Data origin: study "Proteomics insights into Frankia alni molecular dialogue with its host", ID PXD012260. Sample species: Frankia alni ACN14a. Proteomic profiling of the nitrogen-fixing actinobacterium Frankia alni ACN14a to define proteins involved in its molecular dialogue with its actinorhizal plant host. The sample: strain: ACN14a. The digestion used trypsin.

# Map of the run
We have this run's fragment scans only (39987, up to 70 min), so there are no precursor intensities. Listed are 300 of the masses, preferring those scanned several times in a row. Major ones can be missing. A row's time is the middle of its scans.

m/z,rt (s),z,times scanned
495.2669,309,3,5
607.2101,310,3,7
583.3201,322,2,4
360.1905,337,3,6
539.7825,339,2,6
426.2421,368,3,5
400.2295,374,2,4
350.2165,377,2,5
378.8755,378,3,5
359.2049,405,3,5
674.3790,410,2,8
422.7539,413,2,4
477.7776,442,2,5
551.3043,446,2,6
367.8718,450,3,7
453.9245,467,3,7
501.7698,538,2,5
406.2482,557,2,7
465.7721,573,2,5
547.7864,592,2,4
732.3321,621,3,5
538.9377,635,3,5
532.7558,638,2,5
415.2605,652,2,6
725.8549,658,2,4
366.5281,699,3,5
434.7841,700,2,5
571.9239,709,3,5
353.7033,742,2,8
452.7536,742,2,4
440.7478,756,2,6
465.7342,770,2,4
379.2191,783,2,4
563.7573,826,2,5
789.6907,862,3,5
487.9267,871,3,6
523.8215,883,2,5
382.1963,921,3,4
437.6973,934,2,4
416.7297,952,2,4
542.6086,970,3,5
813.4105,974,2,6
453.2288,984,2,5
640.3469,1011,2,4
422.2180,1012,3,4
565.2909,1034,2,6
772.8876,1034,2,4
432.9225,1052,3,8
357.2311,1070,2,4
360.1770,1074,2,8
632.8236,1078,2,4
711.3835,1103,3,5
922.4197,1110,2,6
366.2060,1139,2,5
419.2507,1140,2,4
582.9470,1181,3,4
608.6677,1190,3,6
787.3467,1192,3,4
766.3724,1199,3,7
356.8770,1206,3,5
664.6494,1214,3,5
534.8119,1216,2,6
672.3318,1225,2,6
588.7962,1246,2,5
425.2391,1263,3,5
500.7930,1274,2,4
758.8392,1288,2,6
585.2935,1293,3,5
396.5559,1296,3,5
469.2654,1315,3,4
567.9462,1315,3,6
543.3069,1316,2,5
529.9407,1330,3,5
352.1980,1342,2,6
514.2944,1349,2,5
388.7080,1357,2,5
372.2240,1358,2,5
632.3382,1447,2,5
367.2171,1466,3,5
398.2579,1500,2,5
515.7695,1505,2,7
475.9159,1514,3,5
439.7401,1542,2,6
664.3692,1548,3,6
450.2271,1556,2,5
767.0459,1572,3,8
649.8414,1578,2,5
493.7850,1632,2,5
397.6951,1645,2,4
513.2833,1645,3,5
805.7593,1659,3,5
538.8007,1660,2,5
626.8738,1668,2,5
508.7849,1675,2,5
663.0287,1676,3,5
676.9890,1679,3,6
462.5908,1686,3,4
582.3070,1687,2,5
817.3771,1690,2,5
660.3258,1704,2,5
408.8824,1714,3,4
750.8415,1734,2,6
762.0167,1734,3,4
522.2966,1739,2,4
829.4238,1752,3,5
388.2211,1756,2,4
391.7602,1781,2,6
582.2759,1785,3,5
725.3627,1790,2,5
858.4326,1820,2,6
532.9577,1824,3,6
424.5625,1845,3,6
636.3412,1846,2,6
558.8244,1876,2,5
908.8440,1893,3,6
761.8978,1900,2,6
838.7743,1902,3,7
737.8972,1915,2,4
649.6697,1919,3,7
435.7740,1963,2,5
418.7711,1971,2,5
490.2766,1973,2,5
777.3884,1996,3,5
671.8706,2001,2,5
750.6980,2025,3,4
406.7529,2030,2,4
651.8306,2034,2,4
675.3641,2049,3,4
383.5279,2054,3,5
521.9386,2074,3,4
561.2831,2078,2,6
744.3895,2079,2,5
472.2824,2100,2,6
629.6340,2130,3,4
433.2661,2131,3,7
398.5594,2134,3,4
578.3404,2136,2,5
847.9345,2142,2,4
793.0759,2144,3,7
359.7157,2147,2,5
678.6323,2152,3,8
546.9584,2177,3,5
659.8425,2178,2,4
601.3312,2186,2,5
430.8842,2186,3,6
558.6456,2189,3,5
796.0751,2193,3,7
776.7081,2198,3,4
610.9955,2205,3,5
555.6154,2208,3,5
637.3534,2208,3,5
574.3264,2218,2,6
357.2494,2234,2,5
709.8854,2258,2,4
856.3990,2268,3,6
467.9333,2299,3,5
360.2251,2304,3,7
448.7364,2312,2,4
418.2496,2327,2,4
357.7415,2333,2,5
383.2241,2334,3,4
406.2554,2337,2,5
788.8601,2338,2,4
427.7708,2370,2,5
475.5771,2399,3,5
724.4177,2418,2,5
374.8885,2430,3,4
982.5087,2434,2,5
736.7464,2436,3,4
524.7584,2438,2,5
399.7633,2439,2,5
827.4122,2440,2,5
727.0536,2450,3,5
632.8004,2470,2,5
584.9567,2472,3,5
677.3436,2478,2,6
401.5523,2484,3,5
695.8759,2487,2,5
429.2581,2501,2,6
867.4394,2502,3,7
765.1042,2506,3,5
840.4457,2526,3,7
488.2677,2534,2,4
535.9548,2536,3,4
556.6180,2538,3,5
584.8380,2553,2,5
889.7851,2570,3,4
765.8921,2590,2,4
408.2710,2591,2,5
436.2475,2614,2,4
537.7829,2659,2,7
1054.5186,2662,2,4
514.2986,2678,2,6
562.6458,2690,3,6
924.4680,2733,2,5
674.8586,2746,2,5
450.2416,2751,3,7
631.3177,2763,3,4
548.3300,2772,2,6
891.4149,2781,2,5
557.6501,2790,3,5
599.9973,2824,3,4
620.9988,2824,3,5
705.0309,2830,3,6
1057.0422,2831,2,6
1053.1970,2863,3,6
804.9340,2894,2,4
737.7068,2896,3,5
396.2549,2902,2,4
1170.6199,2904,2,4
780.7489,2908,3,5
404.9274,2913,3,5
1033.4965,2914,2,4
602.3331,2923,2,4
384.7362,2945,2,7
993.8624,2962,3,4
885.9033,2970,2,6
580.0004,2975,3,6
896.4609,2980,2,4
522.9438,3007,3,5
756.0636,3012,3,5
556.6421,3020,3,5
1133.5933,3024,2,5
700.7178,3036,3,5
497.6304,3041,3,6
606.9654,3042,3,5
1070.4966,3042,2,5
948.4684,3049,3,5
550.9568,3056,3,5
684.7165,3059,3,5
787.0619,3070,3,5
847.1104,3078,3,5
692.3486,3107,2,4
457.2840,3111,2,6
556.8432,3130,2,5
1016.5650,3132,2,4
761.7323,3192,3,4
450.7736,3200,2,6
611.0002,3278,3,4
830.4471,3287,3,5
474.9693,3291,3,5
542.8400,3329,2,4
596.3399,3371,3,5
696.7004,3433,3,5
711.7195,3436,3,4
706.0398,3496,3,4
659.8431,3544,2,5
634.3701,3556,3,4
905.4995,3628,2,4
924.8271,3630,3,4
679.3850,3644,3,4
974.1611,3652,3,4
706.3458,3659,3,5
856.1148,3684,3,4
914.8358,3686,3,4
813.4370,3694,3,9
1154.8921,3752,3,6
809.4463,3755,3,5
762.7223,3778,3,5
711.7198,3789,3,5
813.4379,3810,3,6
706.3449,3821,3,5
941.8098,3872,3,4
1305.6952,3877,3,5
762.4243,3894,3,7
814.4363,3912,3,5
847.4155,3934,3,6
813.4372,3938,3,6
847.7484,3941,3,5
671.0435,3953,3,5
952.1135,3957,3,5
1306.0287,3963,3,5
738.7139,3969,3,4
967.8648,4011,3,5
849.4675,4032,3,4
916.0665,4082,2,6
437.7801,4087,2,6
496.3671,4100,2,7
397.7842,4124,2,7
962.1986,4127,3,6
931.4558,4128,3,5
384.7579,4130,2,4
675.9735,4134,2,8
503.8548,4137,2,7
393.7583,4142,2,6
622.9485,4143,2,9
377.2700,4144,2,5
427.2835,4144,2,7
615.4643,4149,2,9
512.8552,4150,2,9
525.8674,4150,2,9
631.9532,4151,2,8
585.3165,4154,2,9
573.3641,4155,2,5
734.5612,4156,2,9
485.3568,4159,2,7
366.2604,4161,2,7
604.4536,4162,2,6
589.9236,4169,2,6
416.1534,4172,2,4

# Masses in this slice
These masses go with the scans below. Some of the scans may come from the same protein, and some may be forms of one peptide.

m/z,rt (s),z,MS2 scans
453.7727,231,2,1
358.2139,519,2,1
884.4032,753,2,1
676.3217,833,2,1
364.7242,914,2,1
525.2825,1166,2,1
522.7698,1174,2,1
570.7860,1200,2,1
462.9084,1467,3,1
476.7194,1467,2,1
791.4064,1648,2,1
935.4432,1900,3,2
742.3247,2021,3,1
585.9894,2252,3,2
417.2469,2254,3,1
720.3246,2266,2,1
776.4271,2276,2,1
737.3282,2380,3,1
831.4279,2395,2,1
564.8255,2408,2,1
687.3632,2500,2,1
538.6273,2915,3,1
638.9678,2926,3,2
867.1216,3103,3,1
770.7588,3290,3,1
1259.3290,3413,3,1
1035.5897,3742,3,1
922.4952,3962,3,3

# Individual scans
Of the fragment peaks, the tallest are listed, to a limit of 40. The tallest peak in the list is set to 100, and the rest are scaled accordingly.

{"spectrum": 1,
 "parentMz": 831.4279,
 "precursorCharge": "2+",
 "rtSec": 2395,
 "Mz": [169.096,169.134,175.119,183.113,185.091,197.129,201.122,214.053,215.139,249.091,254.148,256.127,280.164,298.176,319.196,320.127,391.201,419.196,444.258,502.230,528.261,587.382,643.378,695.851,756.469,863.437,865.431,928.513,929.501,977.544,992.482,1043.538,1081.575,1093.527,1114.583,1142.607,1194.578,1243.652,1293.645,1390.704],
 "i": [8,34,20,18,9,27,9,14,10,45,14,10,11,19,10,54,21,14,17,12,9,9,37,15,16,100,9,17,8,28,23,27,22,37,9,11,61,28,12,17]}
Peak assignments: y(3) at 319.196, y(7) at 643.378, y(8) at 756.469, y(10) at 928.513, y(11) at 1043.538, y(12) at 1142.607, y(13) at 1243.652, b(2) at 249.091, b(3) at 320.127, b(4) at 419.196, y(2)-NH3 at 201.122, b(2)-CH4SO at 185.091, b(5)-H2O at 502.230, a(4) at 391.201
Shortlist:
- TM(ox)AVTVDGDLPAGVTAK (prob. 98%)
Protein: 3-isopropylmalate dehydratase large subunit (leuC, Q0RDK7)
Likely also present: LSAPVTTEPTQFTGGR (2+), giving y(1) at 175.119, y(8) at 863.437, y(9) at 992.482, y(10) at 1093.527, y(11) at 1194.578, y(12) at 1293.645, y(13) at 1390.704

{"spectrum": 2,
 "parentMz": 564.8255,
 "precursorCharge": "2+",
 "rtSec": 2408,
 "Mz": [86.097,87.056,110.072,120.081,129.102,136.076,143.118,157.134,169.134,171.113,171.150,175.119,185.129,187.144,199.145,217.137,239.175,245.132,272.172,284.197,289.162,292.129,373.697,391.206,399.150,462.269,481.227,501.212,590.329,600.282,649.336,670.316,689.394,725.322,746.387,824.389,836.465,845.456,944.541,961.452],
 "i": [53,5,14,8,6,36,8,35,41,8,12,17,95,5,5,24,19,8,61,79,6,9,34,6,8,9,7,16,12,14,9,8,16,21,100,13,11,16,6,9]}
Peak assignments: y(6) at 649.336, y(7) at 746.387, y(7)++ at 373.697, y(8) at 845.456, b(2) at 185.129, b(3) at 284.197, y(1)-H2O at 129.102, a(2) at 157.134, int(VV-CO) at 171.150, int(VV) at 199.145, int(PGSMQ) at 501.212, int(PGSMQV) at 600.282, immonium L/I at 86.097
Shortlist:
- ALVVPGSMQVK (prob. 90%)
Protein: 3-isopropylmalate dehydratase large subunit (leuC, Q0RDK7)

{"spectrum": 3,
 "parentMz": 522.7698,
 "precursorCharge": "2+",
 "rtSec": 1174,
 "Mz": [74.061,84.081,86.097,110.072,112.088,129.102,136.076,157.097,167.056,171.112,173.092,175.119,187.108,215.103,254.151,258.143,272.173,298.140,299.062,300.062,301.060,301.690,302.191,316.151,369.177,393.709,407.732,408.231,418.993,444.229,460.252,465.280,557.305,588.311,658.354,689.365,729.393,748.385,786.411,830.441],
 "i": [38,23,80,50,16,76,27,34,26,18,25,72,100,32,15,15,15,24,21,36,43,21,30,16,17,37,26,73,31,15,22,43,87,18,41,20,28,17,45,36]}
Peak assignments: y(1) at 175.119, y(2) at 272.173, y(4) at 460.252, y(5) at 557.305, y(6) at 658.354, y(7) at 729.393, y(8) at 830.441, b(2) at 215.103, b(3) at 316.151, b(3)-H2O at 298.140, b(4)-H2O at 369.177, a(2) at 187.108, immonium T at 74.061, immonium R-NH3 at 112.088
Shortlist:
- DVTATPSTPR (prob. 99%)
Protein: Two-component system response regulator (FRAAL6386, Q0RC20)

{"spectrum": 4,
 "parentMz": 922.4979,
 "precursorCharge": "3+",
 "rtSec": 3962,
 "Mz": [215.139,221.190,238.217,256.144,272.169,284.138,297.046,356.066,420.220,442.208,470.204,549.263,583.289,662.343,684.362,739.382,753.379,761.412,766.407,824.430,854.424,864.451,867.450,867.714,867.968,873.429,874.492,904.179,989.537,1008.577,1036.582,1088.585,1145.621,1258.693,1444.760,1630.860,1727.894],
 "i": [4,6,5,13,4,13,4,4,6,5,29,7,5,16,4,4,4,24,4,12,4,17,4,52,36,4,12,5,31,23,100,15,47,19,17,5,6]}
Peak assignments: nothing assigned
Shortlist: unidentified
Seems to contain ions of: VLAERDPAALPWGELGVDIVIESTGR (3+), giving y(4) at 420.220, y(5) at 549.263, y(6) at 662.343, y(7) at 761.412, b(10) at 1036.582, y(11) at 1145.621, y(12) at 1258.693, y(14) at 1444.760, y(16) at 1727.894

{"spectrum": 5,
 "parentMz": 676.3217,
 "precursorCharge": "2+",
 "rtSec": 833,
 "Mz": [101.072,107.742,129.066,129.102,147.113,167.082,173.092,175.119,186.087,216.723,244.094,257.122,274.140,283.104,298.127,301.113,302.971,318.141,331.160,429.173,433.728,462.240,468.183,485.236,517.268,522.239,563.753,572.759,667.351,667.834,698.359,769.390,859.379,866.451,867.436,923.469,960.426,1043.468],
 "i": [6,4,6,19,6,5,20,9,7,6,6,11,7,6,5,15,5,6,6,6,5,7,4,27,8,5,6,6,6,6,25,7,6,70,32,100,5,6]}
Peak assignments: y(4) at 331.160, y(6) at 485.236, y(8) at 698.359, y(9) at 769.390, y(10) at 866.451, y(10)++ at 433.728, y(11) at 923.469, y(11)++ at 462.240, b(3) at 244.094, b(4) at 301.113, b(5) at 429.173, y(2)-H2O at 129.066, y(12)-H2O++ at 517.268, b(4)-H2O at 283.104, b(6)-H2O at 468.183, int(GQ) at 186.087, int(AGQ) at 257.122, immonium Q at 101.072
Shortlist:
- GDAGQGPAGRPGPSAG (prob. 99%)
Protein: Integral membrane protein (FRAAL6427, Q0RBY0)

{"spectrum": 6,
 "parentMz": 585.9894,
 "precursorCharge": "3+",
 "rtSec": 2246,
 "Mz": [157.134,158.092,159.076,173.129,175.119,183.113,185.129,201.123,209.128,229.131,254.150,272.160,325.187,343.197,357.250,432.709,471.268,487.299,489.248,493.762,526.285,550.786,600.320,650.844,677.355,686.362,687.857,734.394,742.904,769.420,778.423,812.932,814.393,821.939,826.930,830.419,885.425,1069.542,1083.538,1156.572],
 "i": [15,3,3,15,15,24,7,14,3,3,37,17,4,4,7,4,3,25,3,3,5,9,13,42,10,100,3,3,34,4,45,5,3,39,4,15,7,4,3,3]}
Peak assignments: y(1) at 175.119, y(5) at 487.299, y(8) at 830.419, y(9)++ at 493.762, y(10)++ at 550.786, y(11)++ at 600.320, y(12)++ at 650.844, y(13)++ at 686.362, y(14)++ at 742.904, y(15)++ at 778.423, y(16)++ at 821.939, b(2) at 201.123, b(3) at 272.160, y(1)-NH3 at 158.092, y(2)-NH3 at 229.131, y(10)-NH3 at 1083.538, y(13)-H2O++ at 677.355, y(14)-NH3++ at 734.394, y(15)-H2O++ at 769.420, y(16)-H2O++ at 812.932, b(2)-H2O at 183.113, b(3)-H2O at 254.150, a(2) at 173.129, int(AI-CO) at 157.134, int(SA) at 159.076, int(AI) at 185.129, int(SAIA) at 343.197, int(TVNR) at 471.268
Shortlist:
- LSAIATVNRPMDAVAAR (prob. 99%)
Protein: Ferredoxin reductase (FRAAL3171, Q0RKZ0)

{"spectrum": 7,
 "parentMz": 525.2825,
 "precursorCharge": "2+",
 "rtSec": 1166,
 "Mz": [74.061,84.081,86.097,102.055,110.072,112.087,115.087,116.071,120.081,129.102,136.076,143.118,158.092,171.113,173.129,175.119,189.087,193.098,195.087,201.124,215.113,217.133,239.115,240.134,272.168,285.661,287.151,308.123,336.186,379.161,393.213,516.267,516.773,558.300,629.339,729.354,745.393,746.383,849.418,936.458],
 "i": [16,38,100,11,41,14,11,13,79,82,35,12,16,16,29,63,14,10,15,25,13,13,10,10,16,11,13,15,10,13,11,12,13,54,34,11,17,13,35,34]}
Peak assignments: y(1) at 175.119, y(7) at 745.393, b(6) at 746.383, y(1)-NH3 at 158.092, y(2)-NH3 at 215.113, b(2)-NH3 at 287.151, b(6)-NH3 at 729.354, parent-NH3++ at 516.267, immonium L/I at 86.097, immonium E at 102.055, immonium R-NH3 at 112.087, immonium F at 120.081, parent-NH3++ isotope at 516.773
Shortlist:
- FREELAAGR picked at isotope +1 (prob. 70%)
Protein: Integral membrane protein (FRAAL6427, Q0RBY0), if the peptide is right

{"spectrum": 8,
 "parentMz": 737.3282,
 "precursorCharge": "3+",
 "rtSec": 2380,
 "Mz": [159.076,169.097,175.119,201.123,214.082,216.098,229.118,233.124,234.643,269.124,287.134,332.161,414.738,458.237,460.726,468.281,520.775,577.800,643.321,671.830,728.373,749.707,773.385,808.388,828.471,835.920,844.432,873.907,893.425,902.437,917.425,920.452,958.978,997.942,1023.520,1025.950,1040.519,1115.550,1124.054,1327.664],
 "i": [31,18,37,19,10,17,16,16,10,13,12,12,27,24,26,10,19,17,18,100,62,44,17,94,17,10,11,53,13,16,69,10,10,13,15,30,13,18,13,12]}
Peak assignments: y(1) at 175.119, y(4) at 458.237, y(7) at 828.471, y(7)++ at 414.738, y(9)++ at 520.775, y(10)++ at 577.800, y(11)++ at 643.321, y(12)++ at 671.830, y(13)++ at 728.373, y(14)++ at 808.388, y(15)++ at 873.907, y(16)++ at 917.425, y(18)++ at 1025.950, b(2) at 159.076, b(3) at 216.098, y(2)-NH3 at 287.134, y(9)-NH3 at 1023.520
Shortlist:
- SAGC(cam)SMC(cam)LGMNPDTLRPGER picked at isotope +1 (prob. 99%)
Protein: 3-isopropylmalate dehydratase large subunit (leuC, Q0RDK7)

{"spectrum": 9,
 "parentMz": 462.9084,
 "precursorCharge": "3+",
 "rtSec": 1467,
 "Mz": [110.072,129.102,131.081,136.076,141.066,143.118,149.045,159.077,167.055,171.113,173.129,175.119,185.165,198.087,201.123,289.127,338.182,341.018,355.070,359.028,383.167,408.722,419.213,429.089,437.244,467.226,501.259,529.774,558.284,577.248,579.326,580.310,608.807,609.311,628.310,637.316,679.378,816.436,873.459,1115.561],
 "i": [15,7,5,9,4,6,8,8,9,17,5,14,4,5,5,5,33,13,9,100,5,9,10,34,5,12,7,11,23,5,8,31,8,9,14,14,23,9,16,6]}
Peak assignments: y(1) at 175.119, y(2) at 338.182, y(3) at 467.226, y(4) at 580.310, y(5) at 679.378, y(6) at 816.436, y(6)++ at 408.722, y(7) at 873.459, y(9)++ at 501.259, y(10)++ at 529.774, y(11) at 1115.561, y(11)++ at 558.284, y(12)++ at 608.807, y(13)++ at 637.316, b(2) at 171.113, y(13)-H2O++ at 628.310, a(2) at 143.118, int(GT-CO) at 131.081, int(GT-H2O) at 141.066, int(GT) at 159.077, immonium H at 110.072, immonium Y at 136.076, y(12)++ isotope at 609.311
Shortlist:
- IGTGGGAGHVIEYR (prob. 99%)
Protein: 3-isopropylmalate dehydratase large subunit (leuC, Q0RDK7)

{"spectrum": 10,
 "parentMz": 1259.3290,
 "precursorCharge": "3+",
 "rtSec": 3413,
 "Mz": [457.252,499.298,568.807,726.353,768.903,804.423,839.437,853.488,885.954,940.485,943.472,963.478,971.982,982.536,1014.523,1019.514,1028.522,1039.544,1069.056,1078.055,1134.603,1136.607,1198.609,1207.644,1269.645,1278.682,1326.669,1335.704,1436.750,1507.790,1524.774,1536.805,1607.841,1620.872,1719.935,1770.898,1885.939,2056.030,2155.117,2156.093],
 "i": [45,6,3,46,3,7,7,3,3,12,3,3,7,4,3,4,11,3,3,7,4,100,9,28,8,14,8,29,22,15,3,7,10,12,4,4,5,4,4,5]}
Peak assignments: y(4) at 457.252, y(7) at 726.353, y(8) at 839.437, y(9) at 940.485, y(10) at 1039.544, y(11) at 1136.607, y(11)++ at 568.807, y(12) at 1207.644, y(13) at 1278.682, y(14) at 1335.704, y(15) at 1436.750, y(16) at 1507.790, y(17) at 1620.872, y(18) at 1719.935, b(5) at 499.298, b(9) at 853.488, b(10) at 982.536, b(12) at 1198.609, b(13) at 1269.645, b(14) at 1326.669, b(16) at 1536.805, b(16)++ at 768.903, b(17) at 1607.841, b(17)++ at 804.423, b(18) at 1770.898, b(18)++ at 885.954, b(19) at 1885.939, b(19)++ at 943.472, b(20)++ at 971.982, b(21) at 2056.030, b(21)++ at 1028.522, b(22) at 2155.117, b(22)++ at 1078.055, b(23)++ at 1134.603, b(21)-H2O++ at 1019.514, b(22)-H2O++ at 1069.056
Shortlist:
- ATGLRPGTVETDAGPLAYDGLVLATGAAPVTLPGDGPQR picked at isotope +1 (prob. 99%)
Protein: Ferredoxin reductase (FRAAL3171, Q0RKZ0)

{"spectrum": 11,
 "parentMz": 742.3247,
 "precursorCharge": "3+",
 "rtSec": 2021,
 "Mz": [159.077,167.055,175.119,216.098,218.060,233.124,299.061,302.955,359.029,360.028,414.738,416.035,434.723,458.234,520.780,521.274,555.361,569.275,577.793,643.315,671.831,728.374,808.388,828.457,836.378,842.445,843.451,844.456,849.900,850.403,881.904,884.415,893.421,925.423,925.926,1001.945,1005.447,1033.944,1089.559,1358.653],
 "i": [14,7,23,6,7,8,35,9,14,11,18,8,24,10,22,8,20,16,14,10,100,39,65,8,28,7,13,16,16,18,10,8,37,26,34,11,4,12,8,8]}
Peak assignments: y(1) at 175.119, y(4) at 458.234, y(7) at 828.457, y(7)++ at 414.738, y(9)++ at 520.780, y(10)++ at 577.793, y(11)++ at 643.315, y(12)++ at 671.831, y(13)++ at 728.374, y(14)++ at 808.388, y(15)++ at 881.904, y(16)++ at 925.423, y(17)++ at 1005.447, y(18)++ at 1033.944, b(2) at 159.077, b(3) at 216.098, y(16)-CH4SO++ at 893.421, y(18)-CH4SO++ at 1001.945, int(GC(cam)) at 218.060, y(16)++ isotope at 925.926
Shortlist:
- SAGC(cam)SM(ox)C(cam)LGMNPDTLRPGER (prob. 99%)
Protein: 3-isopropylmalate dehydratase large subunit (leuC, Q0RDK7)

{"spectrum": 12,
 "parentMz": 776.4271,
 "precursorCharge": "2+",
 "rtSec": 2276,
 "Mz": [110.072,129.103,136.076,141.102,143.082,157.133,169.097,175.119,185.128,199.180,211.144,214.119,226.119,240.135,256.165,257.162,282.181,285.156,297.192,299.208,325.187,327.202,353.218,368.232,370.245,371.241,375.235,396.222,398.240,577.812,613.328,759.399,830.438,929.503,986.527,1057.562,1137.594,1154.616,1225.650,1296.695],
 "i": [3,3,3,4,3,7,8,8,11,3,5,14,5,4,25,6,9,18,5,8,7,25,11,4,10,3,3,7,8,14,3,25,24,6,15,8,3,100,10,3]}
Peak assignments: y(1) at 175.119, y(3) at 375.235, y(7) at 759.399, y(8) at 830.438, y(9) at 929.503, y(10) at 986.527, y(11) at 1057.562, y(12) at 1154.616, y(12)++ at 577.812, y(13) at 1225.650, y(13)++ at 613.328, y(14) at 1296.695, b(2) at 185.128, b(3) at 256.165, b(4) at 327.202, b(5) at 398.240, y(12)-NH3 at 1137.594, a(2) at 157.133, a(4) at 299.208, a(5) at 370.245, int(AP-CO) at 141.102, int(AA) at 143.082, int(AP) at 169.097, int(AAA) at 214.119, int(PAG) at 226.119, int(AAP) at 240.135, int(PAGV) at 325.187, int(PAGVA) at 396.222
Shortlist:
- ALAAAPAGVAPTGESLR (prob. 99%)
Protein: Uncharacterized protein (FRAAL6704, Q0RB61)

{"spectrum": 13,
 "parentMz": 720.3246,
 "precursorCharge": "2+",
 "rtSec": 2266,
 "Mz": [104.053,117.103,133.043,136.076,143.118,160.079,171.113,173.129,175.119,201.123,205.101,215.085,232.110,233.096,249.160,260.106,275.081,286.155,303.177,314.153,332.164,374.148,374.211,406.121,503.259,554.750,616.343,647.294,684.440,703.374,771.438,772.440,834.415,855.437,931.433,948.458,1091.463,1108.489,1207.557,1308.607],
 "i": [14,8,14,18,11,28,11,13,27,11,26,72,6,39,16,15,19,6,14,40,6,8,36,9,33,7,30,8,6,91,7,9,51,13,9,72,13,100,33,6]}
Peak assignments: y(1) at 175.119, y(3) at 303.177, y(4) at 374.211, y(5) at 503.259, y(6) at 616.343, y(7) at 703.374, y(8) at 834.415, y(9) at 948.458, y(10) at 1108.489, y(10)++ at 554.750, y(11) at 1207.557, y(12) at 1308.607, b(2) at 233.096, b(3) at 332.164, y(9)-NH3 at 931.433, y(10)-NH3 at 1091.463, b(2)-H2O at 215.085, b(3)-H2O at 314.153, a(2) at 205.101, int(TV-CO) at 173.129, int(TV) at 201.123, int(VC(cam)-CO) at 232.110, int(VC(cam)) at 260.106, int(C(cam)N) at 275.081, int(VC(cam)N) at 374.148, int(C(cam)NM) at 406.121, immonium M at 104.053, immonium C(cam) at 133.043
Shortlist:
- MTVC(cam)NMSIEAGAR (prob. 99%)
Protein: 3-isopropylmalate dehydratase large subunit (leuC, Q0RDK7)

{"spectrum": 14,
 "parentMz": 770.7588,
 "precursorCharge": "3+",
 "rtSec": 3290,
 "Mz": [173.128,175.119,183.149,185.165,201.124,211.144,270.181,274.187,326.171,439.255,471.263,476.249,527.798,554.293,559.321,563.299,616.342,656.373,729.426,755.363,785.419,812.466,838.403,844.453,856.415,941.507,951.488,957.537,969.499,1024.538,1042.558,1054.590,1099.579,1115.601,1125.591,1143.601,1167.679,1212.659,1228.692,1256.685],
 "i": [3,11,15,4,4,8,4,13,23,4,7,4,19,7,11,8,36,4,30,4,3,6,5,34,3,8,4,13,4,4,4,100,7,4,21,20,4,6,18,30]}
Peak assignments: y(1) at 175.119, y(2) at 274.187, y(5) at 559.321, y(6) at 616.342, y(7) at 729.426, y(8) at 844.453, y(9) at 957.537, y(10) at 1054.590, y(10)++ at 527.798, y(11) at 1167.679, b(3) at 270.181, b(8) at 812.466, b(9) at 941.507, b(10) at 1042.558, b(11) at 1143.601, b(12) at 1256.685, b(10)-H2O at 1024.538, b(11)-H2O at 1125.591, b(11)-H2O++ at 563.299, a(11) at 1115.601, a(12) at 1228.692, int(LS-CO) at 173.128, int(LP-CO) at 183.149, int(LS) at 201.124, int(LP) at 211.144, int(PLD) at 326.171, int(LPLD) at 439.255
Shortlist:
- GVLSGRLEETTLPLDLGGVEVR (prob. 99%)
Protein: Ferredoxin reductase (FRAAL3171, Q0RKZ0)

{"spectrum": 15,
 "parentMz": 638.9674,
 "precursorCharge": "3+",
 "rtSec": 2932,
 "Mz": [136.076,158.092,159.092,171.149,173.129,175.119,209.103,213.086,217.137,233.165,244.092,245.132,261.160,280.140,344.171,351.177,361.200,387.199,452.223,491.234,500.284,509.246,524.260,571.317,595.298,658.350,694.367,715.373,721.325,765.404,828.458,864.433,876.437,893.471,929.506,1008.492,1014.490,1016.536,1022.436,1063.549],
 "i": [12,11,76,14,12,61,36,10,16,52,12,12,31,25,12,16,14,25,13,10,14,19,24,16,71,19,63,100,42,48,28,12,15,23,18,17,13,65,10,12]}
Peak assignments: y(1) at 175.119, y(2) at 361.200, y(3) at 524.260, y(4) at 595.298, y(5) at 694.367, y(6) at 765.404, y(7) at 893.471, y(8) at 1008.492, b(2) at 209.103, b(3) at 280.140, b(4) at 351.177, b(5) at 452.223, b(6) at 509.246, b(8) at 721.325, b(10) at 1022.436, y(1)-NH3 at 158.092, y(2)-NH3 at 344.171, y(7)-NH3 at 876.437, b(6)-H2O at 491.234, int(PD) at 213.086, int(DQ) at 244.092, immonium Y at 136.076, immonium W at 159.092
Shortlist:
- AHAATGPDWDQAVAYWR (prob. 99%)
Protein: 3-isopropylmalate dehydratase large subunit (leuC, Q0RDK7)

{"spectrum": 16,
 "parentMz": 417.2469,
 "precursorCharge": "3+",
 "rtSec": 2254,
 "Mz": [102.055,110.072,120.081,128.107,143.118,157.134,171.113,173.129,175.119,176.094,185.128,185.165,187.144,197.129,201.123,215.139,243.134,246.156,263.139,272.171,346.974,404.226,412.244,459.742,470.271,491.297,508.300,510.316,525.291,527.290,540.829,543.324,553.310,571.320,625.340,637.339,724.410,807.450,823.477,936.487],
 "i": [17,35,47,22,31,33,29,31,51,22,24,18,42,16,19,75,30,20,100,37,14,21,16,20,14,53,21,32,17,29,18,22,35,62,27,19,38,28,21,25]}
Peak assignments: y(1) at 175.119, y(4) at 510.316, y(5) at 625.340, y(6) at 724.410, y(7) at 823.477, y(7)++ at 412.244, b(2) at 243.134, a(2) at 215.139, immonium E at 102.055, immonium H at 110.072
Shortlist:
- LEALVVDHVVR (prob. 99%)
Protein: CdaR GGDEF-like domain-containing protein (FRAAL5667, Q0RE15)

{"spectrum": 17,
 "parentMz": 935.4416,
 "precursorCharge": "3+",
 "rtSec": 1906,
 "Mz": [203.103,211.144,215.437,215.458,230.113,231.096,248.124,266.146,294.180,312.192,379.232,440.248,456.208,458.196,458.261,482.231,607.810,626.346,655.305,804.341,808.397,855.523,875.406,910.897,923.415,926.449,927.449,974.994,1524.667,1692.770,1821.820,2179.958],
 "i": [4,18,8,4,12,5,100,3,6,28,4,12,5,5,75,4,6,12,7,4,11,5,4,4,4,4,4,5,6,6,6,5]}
Peak assignments: y(2) at 248.124, y(4) at 458.261, y(6) at 626.346, b(2) at 203.103, b(14) at 1524.667, b(16) at 1692.770, b(17)++ at 875.406, y(2)-H2O at 230.113, y(2)-NH3 at 231.096, y(4)-H2O at 440.248, int(PI) at 211.144, int(PIT-H2O) at 294.180, int(PIT) at 312.192, int(PAPI) at 379.232
Shortlist:
- TTSTTNTTDTTQRDPAGAAATDPAPITQ (prob. 90%)
Protein: Transmembrane protein (FRAAL1404, Q0RQW0)

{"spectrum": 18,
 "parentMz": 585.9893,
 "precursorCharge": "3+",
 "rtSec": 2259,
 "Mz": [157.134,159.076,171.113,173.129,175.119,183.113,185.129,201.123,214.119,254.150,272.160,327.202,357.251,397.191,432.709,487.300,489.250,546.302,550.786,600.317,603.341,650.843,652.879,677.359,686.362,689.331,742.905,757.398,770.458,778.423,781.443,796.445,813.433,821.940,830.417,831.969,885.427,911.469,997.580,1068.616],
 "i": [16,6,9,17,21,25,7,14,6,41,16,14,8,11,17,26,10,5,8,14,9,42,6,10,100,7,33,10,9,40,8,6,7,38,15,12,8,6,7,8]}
Same precursor as scan 6 and at about the same time. The peaks in common include scan 6's y(8), y(10)++, y(11)++, y(12)++, y(13)++, y(14)++, y(15)++ and y(16)++.
Peak assignments: y(1) at 175.119, y(5) at 487.300, y(8) at 830.417, y(10)++ at 550.786, y(11)++ at 600.317, y(12)++ at 650.843, y(13)++ at 686.362, y(14)++ at 742.905, y(15)++ at 778.423, y(16)++ at 821.940, b(2) at 201.123, b(3) at 272.160, y(13)-H2O++ at 677.359, b(2)-H2O at 183.113, b(3)-H2O at 254.150, a(2) at 173.129, int(AI-CO) at 157.134, int(SA) at 159.076, int(AV) at 171.113, int(AI) at 185.129, int(VN) at 214.119
Shortlist:
- LSAIATVNRPMDAVAAR (prob. 99%)
Protein: Ferredoxin reductase (FRAAL3171, Q0RKZ0)

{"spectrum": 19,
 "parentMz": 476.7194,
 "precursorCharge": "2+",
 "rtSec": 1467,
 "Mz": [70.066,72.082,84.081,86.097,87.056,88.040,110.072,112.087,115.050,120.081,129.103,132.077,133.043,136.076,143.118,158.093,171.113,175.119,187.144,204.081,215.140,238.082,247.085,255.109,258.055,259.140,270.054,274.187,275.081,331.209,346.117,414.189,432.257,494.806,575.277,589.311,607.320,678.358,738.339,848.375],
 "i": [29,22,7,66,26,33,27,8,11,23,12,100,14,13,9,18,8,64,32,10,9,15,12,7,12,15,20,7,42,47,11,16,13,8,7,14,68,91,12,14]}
Peak assignments: y(1) at 175.119, y(2) at 274.187, y(3) at 331.209, y(5) at 607.320, y(6) at 678.358, b(2) at 275.081, b(3) at 346.117, y(1)-NH3 at 158.093, y(5)-H2O at 589.311, b(2)-NH3 at 258.055, a(1) at 87.056, a(2) at 247.085, immonium V at 72.082, immonium R-NH3 at 112.087, immonium F at 120.081, immonium C(cam) at 133.043
Shortlist:
- NC(cam)AEFGVR (prob. 99%)
Protein: 3-isopropylmalate dehydratase large subunit (leuC, Q0RDK7)

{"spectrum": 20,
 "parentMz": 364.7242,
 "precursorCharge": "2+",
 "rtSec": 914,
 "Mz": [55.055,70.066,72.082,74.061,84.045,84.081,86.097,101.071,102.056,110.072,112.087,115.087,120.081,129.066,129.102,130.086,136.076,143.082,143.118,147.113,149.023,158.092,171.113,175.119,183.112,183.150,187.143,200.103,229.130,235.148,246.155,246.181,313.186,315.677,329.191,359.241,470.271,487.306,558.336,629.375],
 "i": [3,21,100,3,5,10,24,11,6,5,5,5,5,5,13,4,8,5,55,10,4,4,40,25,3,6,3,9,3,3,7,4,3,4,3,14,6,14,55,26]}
Peak assignments: y(1) at 175.119, y(2) at 246.155, y(3) at 359.241, y(5) at 558.336, y(6) at 629.375, b(2) at 171.113, y(1)-NH3 at 158.092, y(2)-NH3 at 229.130, y(4)-NH3 at 470.271, a(2) at 143.118, int(AA-CO) at 115.087, int(AA) at 143.082, int(AQ) at 200.103, int(AQL) at 313.186, immonium V at 72.082, immonium Q-NH3 at 84.045, immonium L/I at 86.097, immonium Q at 101.071, immonium R-NH3 at 112.087
Shortlist:
- VAAQLAR (prob. 99%)
Protein: Uncharacterized protein (FRAAL6704, Q0RB61)

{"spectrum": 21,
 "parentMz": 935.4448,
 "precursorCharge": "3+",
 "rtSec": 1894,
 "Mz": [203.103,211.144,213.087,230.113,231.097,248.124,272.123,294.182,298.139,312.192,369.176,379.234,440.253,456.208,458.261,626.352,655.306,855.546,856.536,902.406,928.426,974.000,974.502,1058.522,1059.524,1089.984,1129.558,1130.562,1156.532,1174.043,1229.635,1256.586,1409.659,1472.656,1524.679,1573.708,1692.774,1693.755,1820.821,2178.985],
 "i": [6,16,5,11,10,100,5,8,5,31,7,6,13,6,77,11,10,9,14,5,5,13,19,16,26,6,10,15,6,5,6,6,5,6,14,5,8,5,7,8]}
Same precursor as scan 17 and at about the same time. Recurring here: that scan's b(2), b(14), b(16), y(2), y(4) and y(6).
Peak assignments: y(2) at 248.124, y(4) at 458.261, y(6) at 626.352, b(2) at 203.103, b(13) at 1409.659, b(14) at 1524.679, b(16) at 1692.774, b(18) at 1820.821, b(22) at 2178.985, b(22)++ at 1089.984, b(24)++ at 1174.043, y(2)-H2O at 230.113, y(2)-NH3 at 231.097, y(4)-H2O at 440.253, b(3)-H2O at 272.123, b(18)-NH3++ at 902.406, int(PI) at 211.144, int(DP) at 213.087, int(PIT-H2O) at 294.182, int(PIT) at 312.192, int(PAPI) at 379.234
Shortlist:
- TTSTTNTTDTTQRDPAGAAATDPAPITQ (prob. 90%)
Protein: Transmembrane protein (FRAAL1404, Q0RQW0)

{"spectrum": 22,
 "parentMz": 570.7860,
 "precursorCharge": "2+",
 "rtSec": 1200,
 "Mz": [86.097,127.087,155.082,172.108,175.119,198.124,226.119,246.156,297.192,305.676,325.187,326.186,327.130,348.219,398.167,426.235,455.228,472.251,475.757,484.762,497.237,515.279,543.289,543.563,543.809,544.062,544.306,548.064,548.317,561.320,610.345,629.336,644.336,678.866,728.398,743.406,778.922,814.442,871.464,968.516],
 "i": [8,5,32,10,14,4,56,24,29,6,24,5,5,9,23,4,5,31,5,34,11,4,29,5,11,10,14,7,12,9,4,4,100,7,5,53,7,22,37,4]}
Peak assignments: y(1) at 175.119, y(2) at 246.156, y(4) at 472.251, y(5) at 543.289, y(6) at 644.336, y(7) at 743.406, y(8) at 814.442, y(9) at 871.464, y(10) at 968.516, y(10)++ at 484.762, b(4) at 327.130, b(5) at 398.167, b(6) at 497.237, y(4)-NH3 at 455.228, y(10)-H2O++ at 475.757, int(PG-CO) at 127.087, int(PG) at 155.082, int(PGA) at 226.119, int(PGAV) at 325.187, int(PGAVT) at 426.235
Shortlist:
- GDPGAVTAPEAR (prob. 99%)
Protein: Ferredoxin reductase (FRAAL3171, Q0RKZ0)

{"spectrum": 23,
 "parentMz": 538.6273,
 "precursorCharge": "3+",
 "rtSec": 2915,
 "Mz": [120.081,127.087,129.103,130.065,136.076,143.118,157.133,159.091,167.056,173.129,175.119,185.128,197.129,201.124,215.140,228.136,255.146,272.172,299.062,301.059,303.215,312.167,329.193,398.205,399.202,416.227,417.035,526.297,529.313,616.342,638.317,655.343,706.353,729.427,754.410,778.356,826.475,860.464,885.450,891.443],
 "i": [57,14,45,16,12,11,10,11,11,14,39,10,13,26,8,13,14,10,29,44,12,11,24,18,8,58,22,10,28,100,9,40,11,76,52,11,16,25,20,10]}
Peak assignments: y(1) at 175.119, y(2) at 272.172, y(3) at 329.193, y(4) at 416.227, y(5) at 529.313, y(6) at 616.342, y(7) at 729.427, y(8) at 860.464, b(6) at 655.343, b(7) at 754.410, b(8) at 885.450, y(2)-NH3 at 255.146, y(3)-NH3 at 312.167, y(4)-NH3 at 399.202, b(6)-NH3 at 638.317, a(2) at 201.124, int(PSNV) at 398.205
Shortlist:
- DLKPSNVMLSLSGPR (prob. 99%)
Protein: Serine-threonine protein kinase (FRAAL6745, Q0RB20)

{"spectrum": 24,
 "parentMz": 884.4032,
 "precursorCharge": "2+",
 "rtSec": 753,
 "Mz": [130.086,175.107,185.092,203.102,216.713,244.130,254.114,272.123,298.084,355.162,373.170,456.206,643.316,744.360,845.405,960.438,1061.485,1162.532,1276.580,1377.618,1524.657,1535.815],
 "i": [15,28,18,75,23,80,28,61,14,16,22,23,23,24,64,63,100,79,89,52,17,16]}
Peak assignments: y(3) at 244.130, y(6) at 643.316, y(7) at 744.360, y(8) at 845.405, y(9) at 960.438, y(10) at 1061.485, y(11) at 1162.532, y(12) at 1276.580, y(13) at 1377.618, b(2) at 203.102, b(14) at 1524.657, b(2)-H2O at 185.092, b(3)-H2O at 272.123, b(4)-H2O at 373.170, a(2) at 175.107
Shortlist:
- TTSTTNTTDTTQRDPAG (prob. 99%)
Protein: Transmembrane protein (FRAAL1404, Q0RQW0)

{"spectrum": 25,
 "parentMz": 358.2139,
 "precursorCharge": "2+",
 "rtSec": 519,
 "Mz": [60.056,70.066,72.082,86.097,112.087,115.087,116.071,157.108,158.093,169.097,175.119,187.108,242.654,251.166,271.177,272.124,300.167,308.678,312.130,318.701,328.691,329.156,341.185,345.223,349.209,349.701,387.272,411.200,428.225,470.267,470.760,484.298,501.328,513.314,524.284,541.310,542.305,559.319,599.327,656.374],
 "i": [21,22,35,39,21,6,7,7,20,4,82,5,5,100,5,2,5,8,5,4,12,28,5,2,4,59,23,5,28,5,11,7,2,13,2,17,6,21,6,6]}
Peak assignments: nothing assigned
Shortlist: unidentified

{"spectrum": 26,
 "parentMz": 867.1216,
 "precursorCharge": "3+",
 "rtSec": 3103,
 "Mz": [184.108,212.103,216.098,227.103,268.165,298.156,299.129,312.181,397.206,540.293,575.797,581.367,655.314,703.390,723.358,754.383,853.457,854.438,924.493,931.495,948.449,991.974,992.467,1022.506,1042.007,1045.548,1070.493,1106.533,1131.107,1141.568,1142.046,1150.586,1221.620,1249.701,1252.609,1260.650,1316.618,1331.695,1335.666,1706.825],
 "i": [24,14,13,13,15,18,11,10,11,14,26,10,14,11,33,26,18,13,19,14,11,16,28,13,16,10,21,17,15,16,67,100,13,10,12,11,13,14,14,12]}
Peak assignments: y(2) at 312.181, y(4) at 540.293, y(5) at 655.314, y(6) at 754.383, y(7) at 853.457, y(8) at 924.493, y(10) at 1150.586, y(10)++ at 575.797, y(11) at 1221.620, y(12) at 1335.666, y(17) at 1706.825, b(2) at 212.103, a(2) at 184.108, int(PE) at 227.103, int(PAV) at 268.165, int(PEAV) at 397.206, int(PAVTVI) at 581.367
Shortlist:
- NPPAVTVIVGGAEGNAPEAVVDEVHR picked at isotope +2 (prob. 90%)
Protein: CdaR GGDEF-like domain-containing protein (FRAAL5667, Q0RE15)

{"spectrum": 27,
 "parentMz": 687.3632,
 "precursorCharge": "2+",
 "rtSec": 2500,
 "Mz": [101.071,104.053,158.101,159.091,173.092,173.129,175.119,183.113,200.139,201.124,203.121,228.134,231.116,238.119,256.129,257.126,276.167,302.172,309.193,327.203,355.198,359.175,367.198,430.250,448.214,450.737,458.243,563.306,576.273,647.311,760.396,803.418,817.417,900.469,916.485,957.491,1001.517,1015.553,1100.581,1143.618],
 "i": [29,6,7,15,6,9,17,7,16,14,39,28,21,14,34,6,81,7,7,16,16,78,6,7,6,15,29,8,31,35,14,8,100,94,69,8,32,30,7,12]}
Peak assignments: y(1) at 175.119, y(2) at 276.167, y(4) at 448.214, y(6) at 576.273, y(7) at 647.311, y(8) at 760.396, y(9) at 817.417, y(10) at 916.485, y(11) at 1015.553, y(12) at 1143.618, b(2) at 231.116, b(3) at 359.175, b(4) at 458.243, y(12)-H2O++ at 563.306, a(2) at 203.121, a(4) at 430.250, int(VQ-CO) at 200.139, int(VQ) at 228.134, int(AGAG) at 257.126, int(VQV) at 327.203, immonium Q at 101.071, immonium M at 104.053
Shortlist:
- MVQVVGLAGAGDTR (prob. 99%)
Protein: Ferredoxin reductase (FRAAL3171, Q0RKZ0)

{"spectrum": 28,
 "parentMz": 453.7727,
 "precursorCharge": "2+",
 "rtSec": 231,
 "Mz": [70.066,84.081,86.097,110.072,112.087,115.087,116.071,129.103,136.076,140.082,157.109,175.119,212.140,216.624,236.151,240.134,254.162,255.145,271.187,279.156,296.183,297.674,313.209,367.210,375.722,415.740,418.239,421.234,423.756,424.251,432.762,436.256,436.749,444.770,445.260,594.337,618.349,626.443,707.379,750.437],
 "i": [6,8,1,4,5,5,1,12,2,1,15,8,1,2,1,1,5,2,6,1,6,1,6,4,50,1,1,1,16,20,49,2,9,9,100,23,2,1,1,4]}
Peak assignments: y(1) at 175.119, y(6) at 594.337, y(6)++ at 297.674, y(7) at 750.437, y(7)++ at 375.722, b(2) at 313.209, b(4)++ at 254.162, y(1)-H2O at 157.109, y(2)-NH3 at 255.145, y(7)-NH3++ at 367.210, b(2)-NH3 at 296.183, b(6)-NH3 at 618.349, parent-H2O++ at 444.770, parent-NH3++ at 445.260, immonium P at 70.066, immonium R-NH3 at 112.087
Shortlist:
- RRPPGAPR (prob. 95%)
Protein: Transmembrane protein (FRAAL1404, Q0RQW0)

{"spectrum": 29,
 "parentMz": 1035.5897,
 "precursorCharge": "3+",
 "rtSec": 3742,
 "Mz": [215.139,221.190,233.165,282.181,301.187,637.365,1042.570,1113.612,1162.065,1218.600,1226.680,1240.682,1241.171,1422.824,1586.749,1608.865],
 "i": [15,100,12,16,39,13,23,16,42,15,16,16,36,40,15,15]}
Peak assignments: nothing assigned
Shortlist: none found

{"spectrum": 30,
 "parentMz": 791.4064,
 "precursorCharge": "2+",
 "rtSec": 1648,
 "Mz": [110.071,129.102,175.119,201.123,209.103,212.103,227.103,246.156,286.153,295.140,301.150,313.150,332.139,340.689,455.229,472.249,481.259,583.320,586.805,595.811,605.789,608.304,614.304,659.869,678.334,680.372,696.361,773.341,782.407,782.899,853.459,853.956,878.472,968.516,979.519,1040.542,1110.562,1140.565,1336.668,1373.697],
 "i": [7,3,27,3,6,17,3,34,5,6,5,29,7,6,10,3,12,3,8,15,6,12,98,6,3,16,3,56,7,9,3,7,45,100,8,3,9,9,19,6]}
Relative to scan 22, the neutral mass is about 441.24 Da heavier. Shared peaks include scan 22's y(1), y(2), y(4) and y(10).
Peak assignments: y(1) at 175.119, y(2) at 246.156, y(4) at 472.249, y(10) at 968.516, y(12) at 1140.565, b(2) at 286.153, b(5) at 614.304, b(11) at 1110.562, b(13) at 1336.668, y(4)-NH3 at 455.229, y(9)-H2O at 853.459, parent-H2O++ at 782.407, parent-NH3++ at 782.899, int(VT) at 201.123, int(PE) at 227.103
Shortlist:
- VWRGDPGAVTAPEAR (prob. 90%)
Protein: Ferredoxin reductase (FRAAL3171, Q0RKZ0)

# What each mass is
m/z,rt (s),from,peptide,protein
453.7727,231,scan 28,RRPPGAPR,Transmembrane protein (Q0RQW0)
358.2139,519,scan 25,unknown,-
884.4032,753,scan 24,TTSTTNTTDTTQRDPAG,Transmembrane protein (Q0RQW0)
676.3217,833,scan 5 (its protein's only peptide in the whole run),GDAGQGPAGRPGPSAG,Integral membrane protein (Q0RBY0) (rests on one peptide)
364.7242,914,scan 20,VAAQLAR,Uncharacterized protein (Q0RB61)
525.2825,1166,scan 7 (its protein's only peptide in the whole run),FREELAAGR picked at isotope +1 (uncertain),"Integral membrane protein (Q0RBY0), if the peptide is right (rests on one peptide)"
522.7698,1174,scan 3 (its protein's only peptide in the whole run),DVTATPSTPR,Two-component system response regulator (Q0RC20) (rests on one peptide)
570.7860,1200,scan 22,GDPGAVTAPEAR,Ferredoxin reductase (Q0RKZ0)
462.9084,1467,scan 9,IGTGGGAGHVIEYR,leuC
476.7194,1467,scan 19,NC(cam)AEFGVR,leuC
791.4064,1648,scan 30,VWRGDPGAVTAPEAR,Ferredoxin reductase (Q0RKZ0)
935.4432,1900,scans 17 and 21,TTSTTNTTDTTQRDPAGAAATDPAPITQ,Transmembrane protein (Q0RQW0)
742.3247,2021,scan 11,SAGC(cam)SM(ox)C(cam)LGMNPDTLRPGER,leuC
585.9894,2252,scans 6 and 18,LSAIATVNRPMDAVAAR,Ferredoxin reductase (Q0RKZ0)
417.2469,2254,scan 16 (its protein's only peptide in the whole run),LEALVVDHVVR,CdaR GGDEF-like domain-containing protein (Q0RE15) (rests on one peptide)
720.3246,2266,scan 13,MTVC(cam)NMSIEAGAR,leuC
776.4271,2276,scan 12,ALAAAPAGVAPTGESLR,Uncharacterized protein (Q0RB61)
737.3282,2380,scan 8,SAGC(cam)SMC(cam)LGMNPDTLRPGER picked at isotope +1,leuC
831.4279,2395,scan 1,TM(ox)AVTVDGDLPAGVTAK,leuC
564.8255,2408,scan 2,ALVVPGSMQVK,leuC
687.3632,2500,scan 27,MVQVVGLAGAGDTR,Ferredoxin reductase (Q0RKZ0)
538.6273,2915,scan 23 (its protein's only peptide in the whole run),DLKPSNVMLSLSGPR,Serine-threonine protein kinase (Q0RB20) (rests on one peptide)
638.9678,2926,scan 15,AHAATGPDWDQAVAYWR,leuC
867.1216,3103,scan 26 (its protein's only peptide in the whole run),NPPAVTVIVGGAEGNAPEAVVDEVHR picked at isotope +2,CdaR GGDEF-like domain-containing protein (Q0RE15) (rests on one peptide)
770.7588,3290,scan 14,GVLSGRLEETTLPLDLGGVEVR,Ferredoxin reductase (Q0RKZ0)
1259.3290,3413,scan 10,ATGLRPGTVETDAGPLAYDGLVLATGAAPVTLPGDGPQR picked at isotope +1,Ferredoxin reductase (Q0RKZ0)
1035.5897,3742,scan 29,unknown,-
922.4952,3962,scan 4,unknown,-

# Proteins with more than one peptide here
- Scans 1, 2, 8, 9, 11, 13, 15 and 19: 7 peptides of 3-isopropylmalate dehydratase large subunit (leuC, Q0RDK7). These scans cover residues 89-96, 165-181, 191-204, 217-229, 247-263, 373-383 and 404-423 of its 465 residues.
- Scans 6, 10, 14, 18, 22, 27 and 30: 6 peptides of Ferredoxin reductase (FRAAL3171, Q0RKZ0). These scans cover residues 42-63, 68-106, 309-337 and 353-369 of its 396 residues.
- Scans 12 and 20: 2 peptides of Uncharacterized protein (FRAAL6704, Q0RB61). These scans cover residues 435-451 and 560-566 of its 853 residues.
- Scans 16 and 26: 2 peptides of CdaR GGDEF-like domain-containing protein (FRAAL5667, Q0RE15). These scans cover residues 195-205 and 223-248 of its 526 residues.
- Scans 17, 21, 24 and 28: 3 peptides of Transmembrane protein (FRAAL1404, Q0RQW0). These scans cover residues 267-302 of its 302 residues.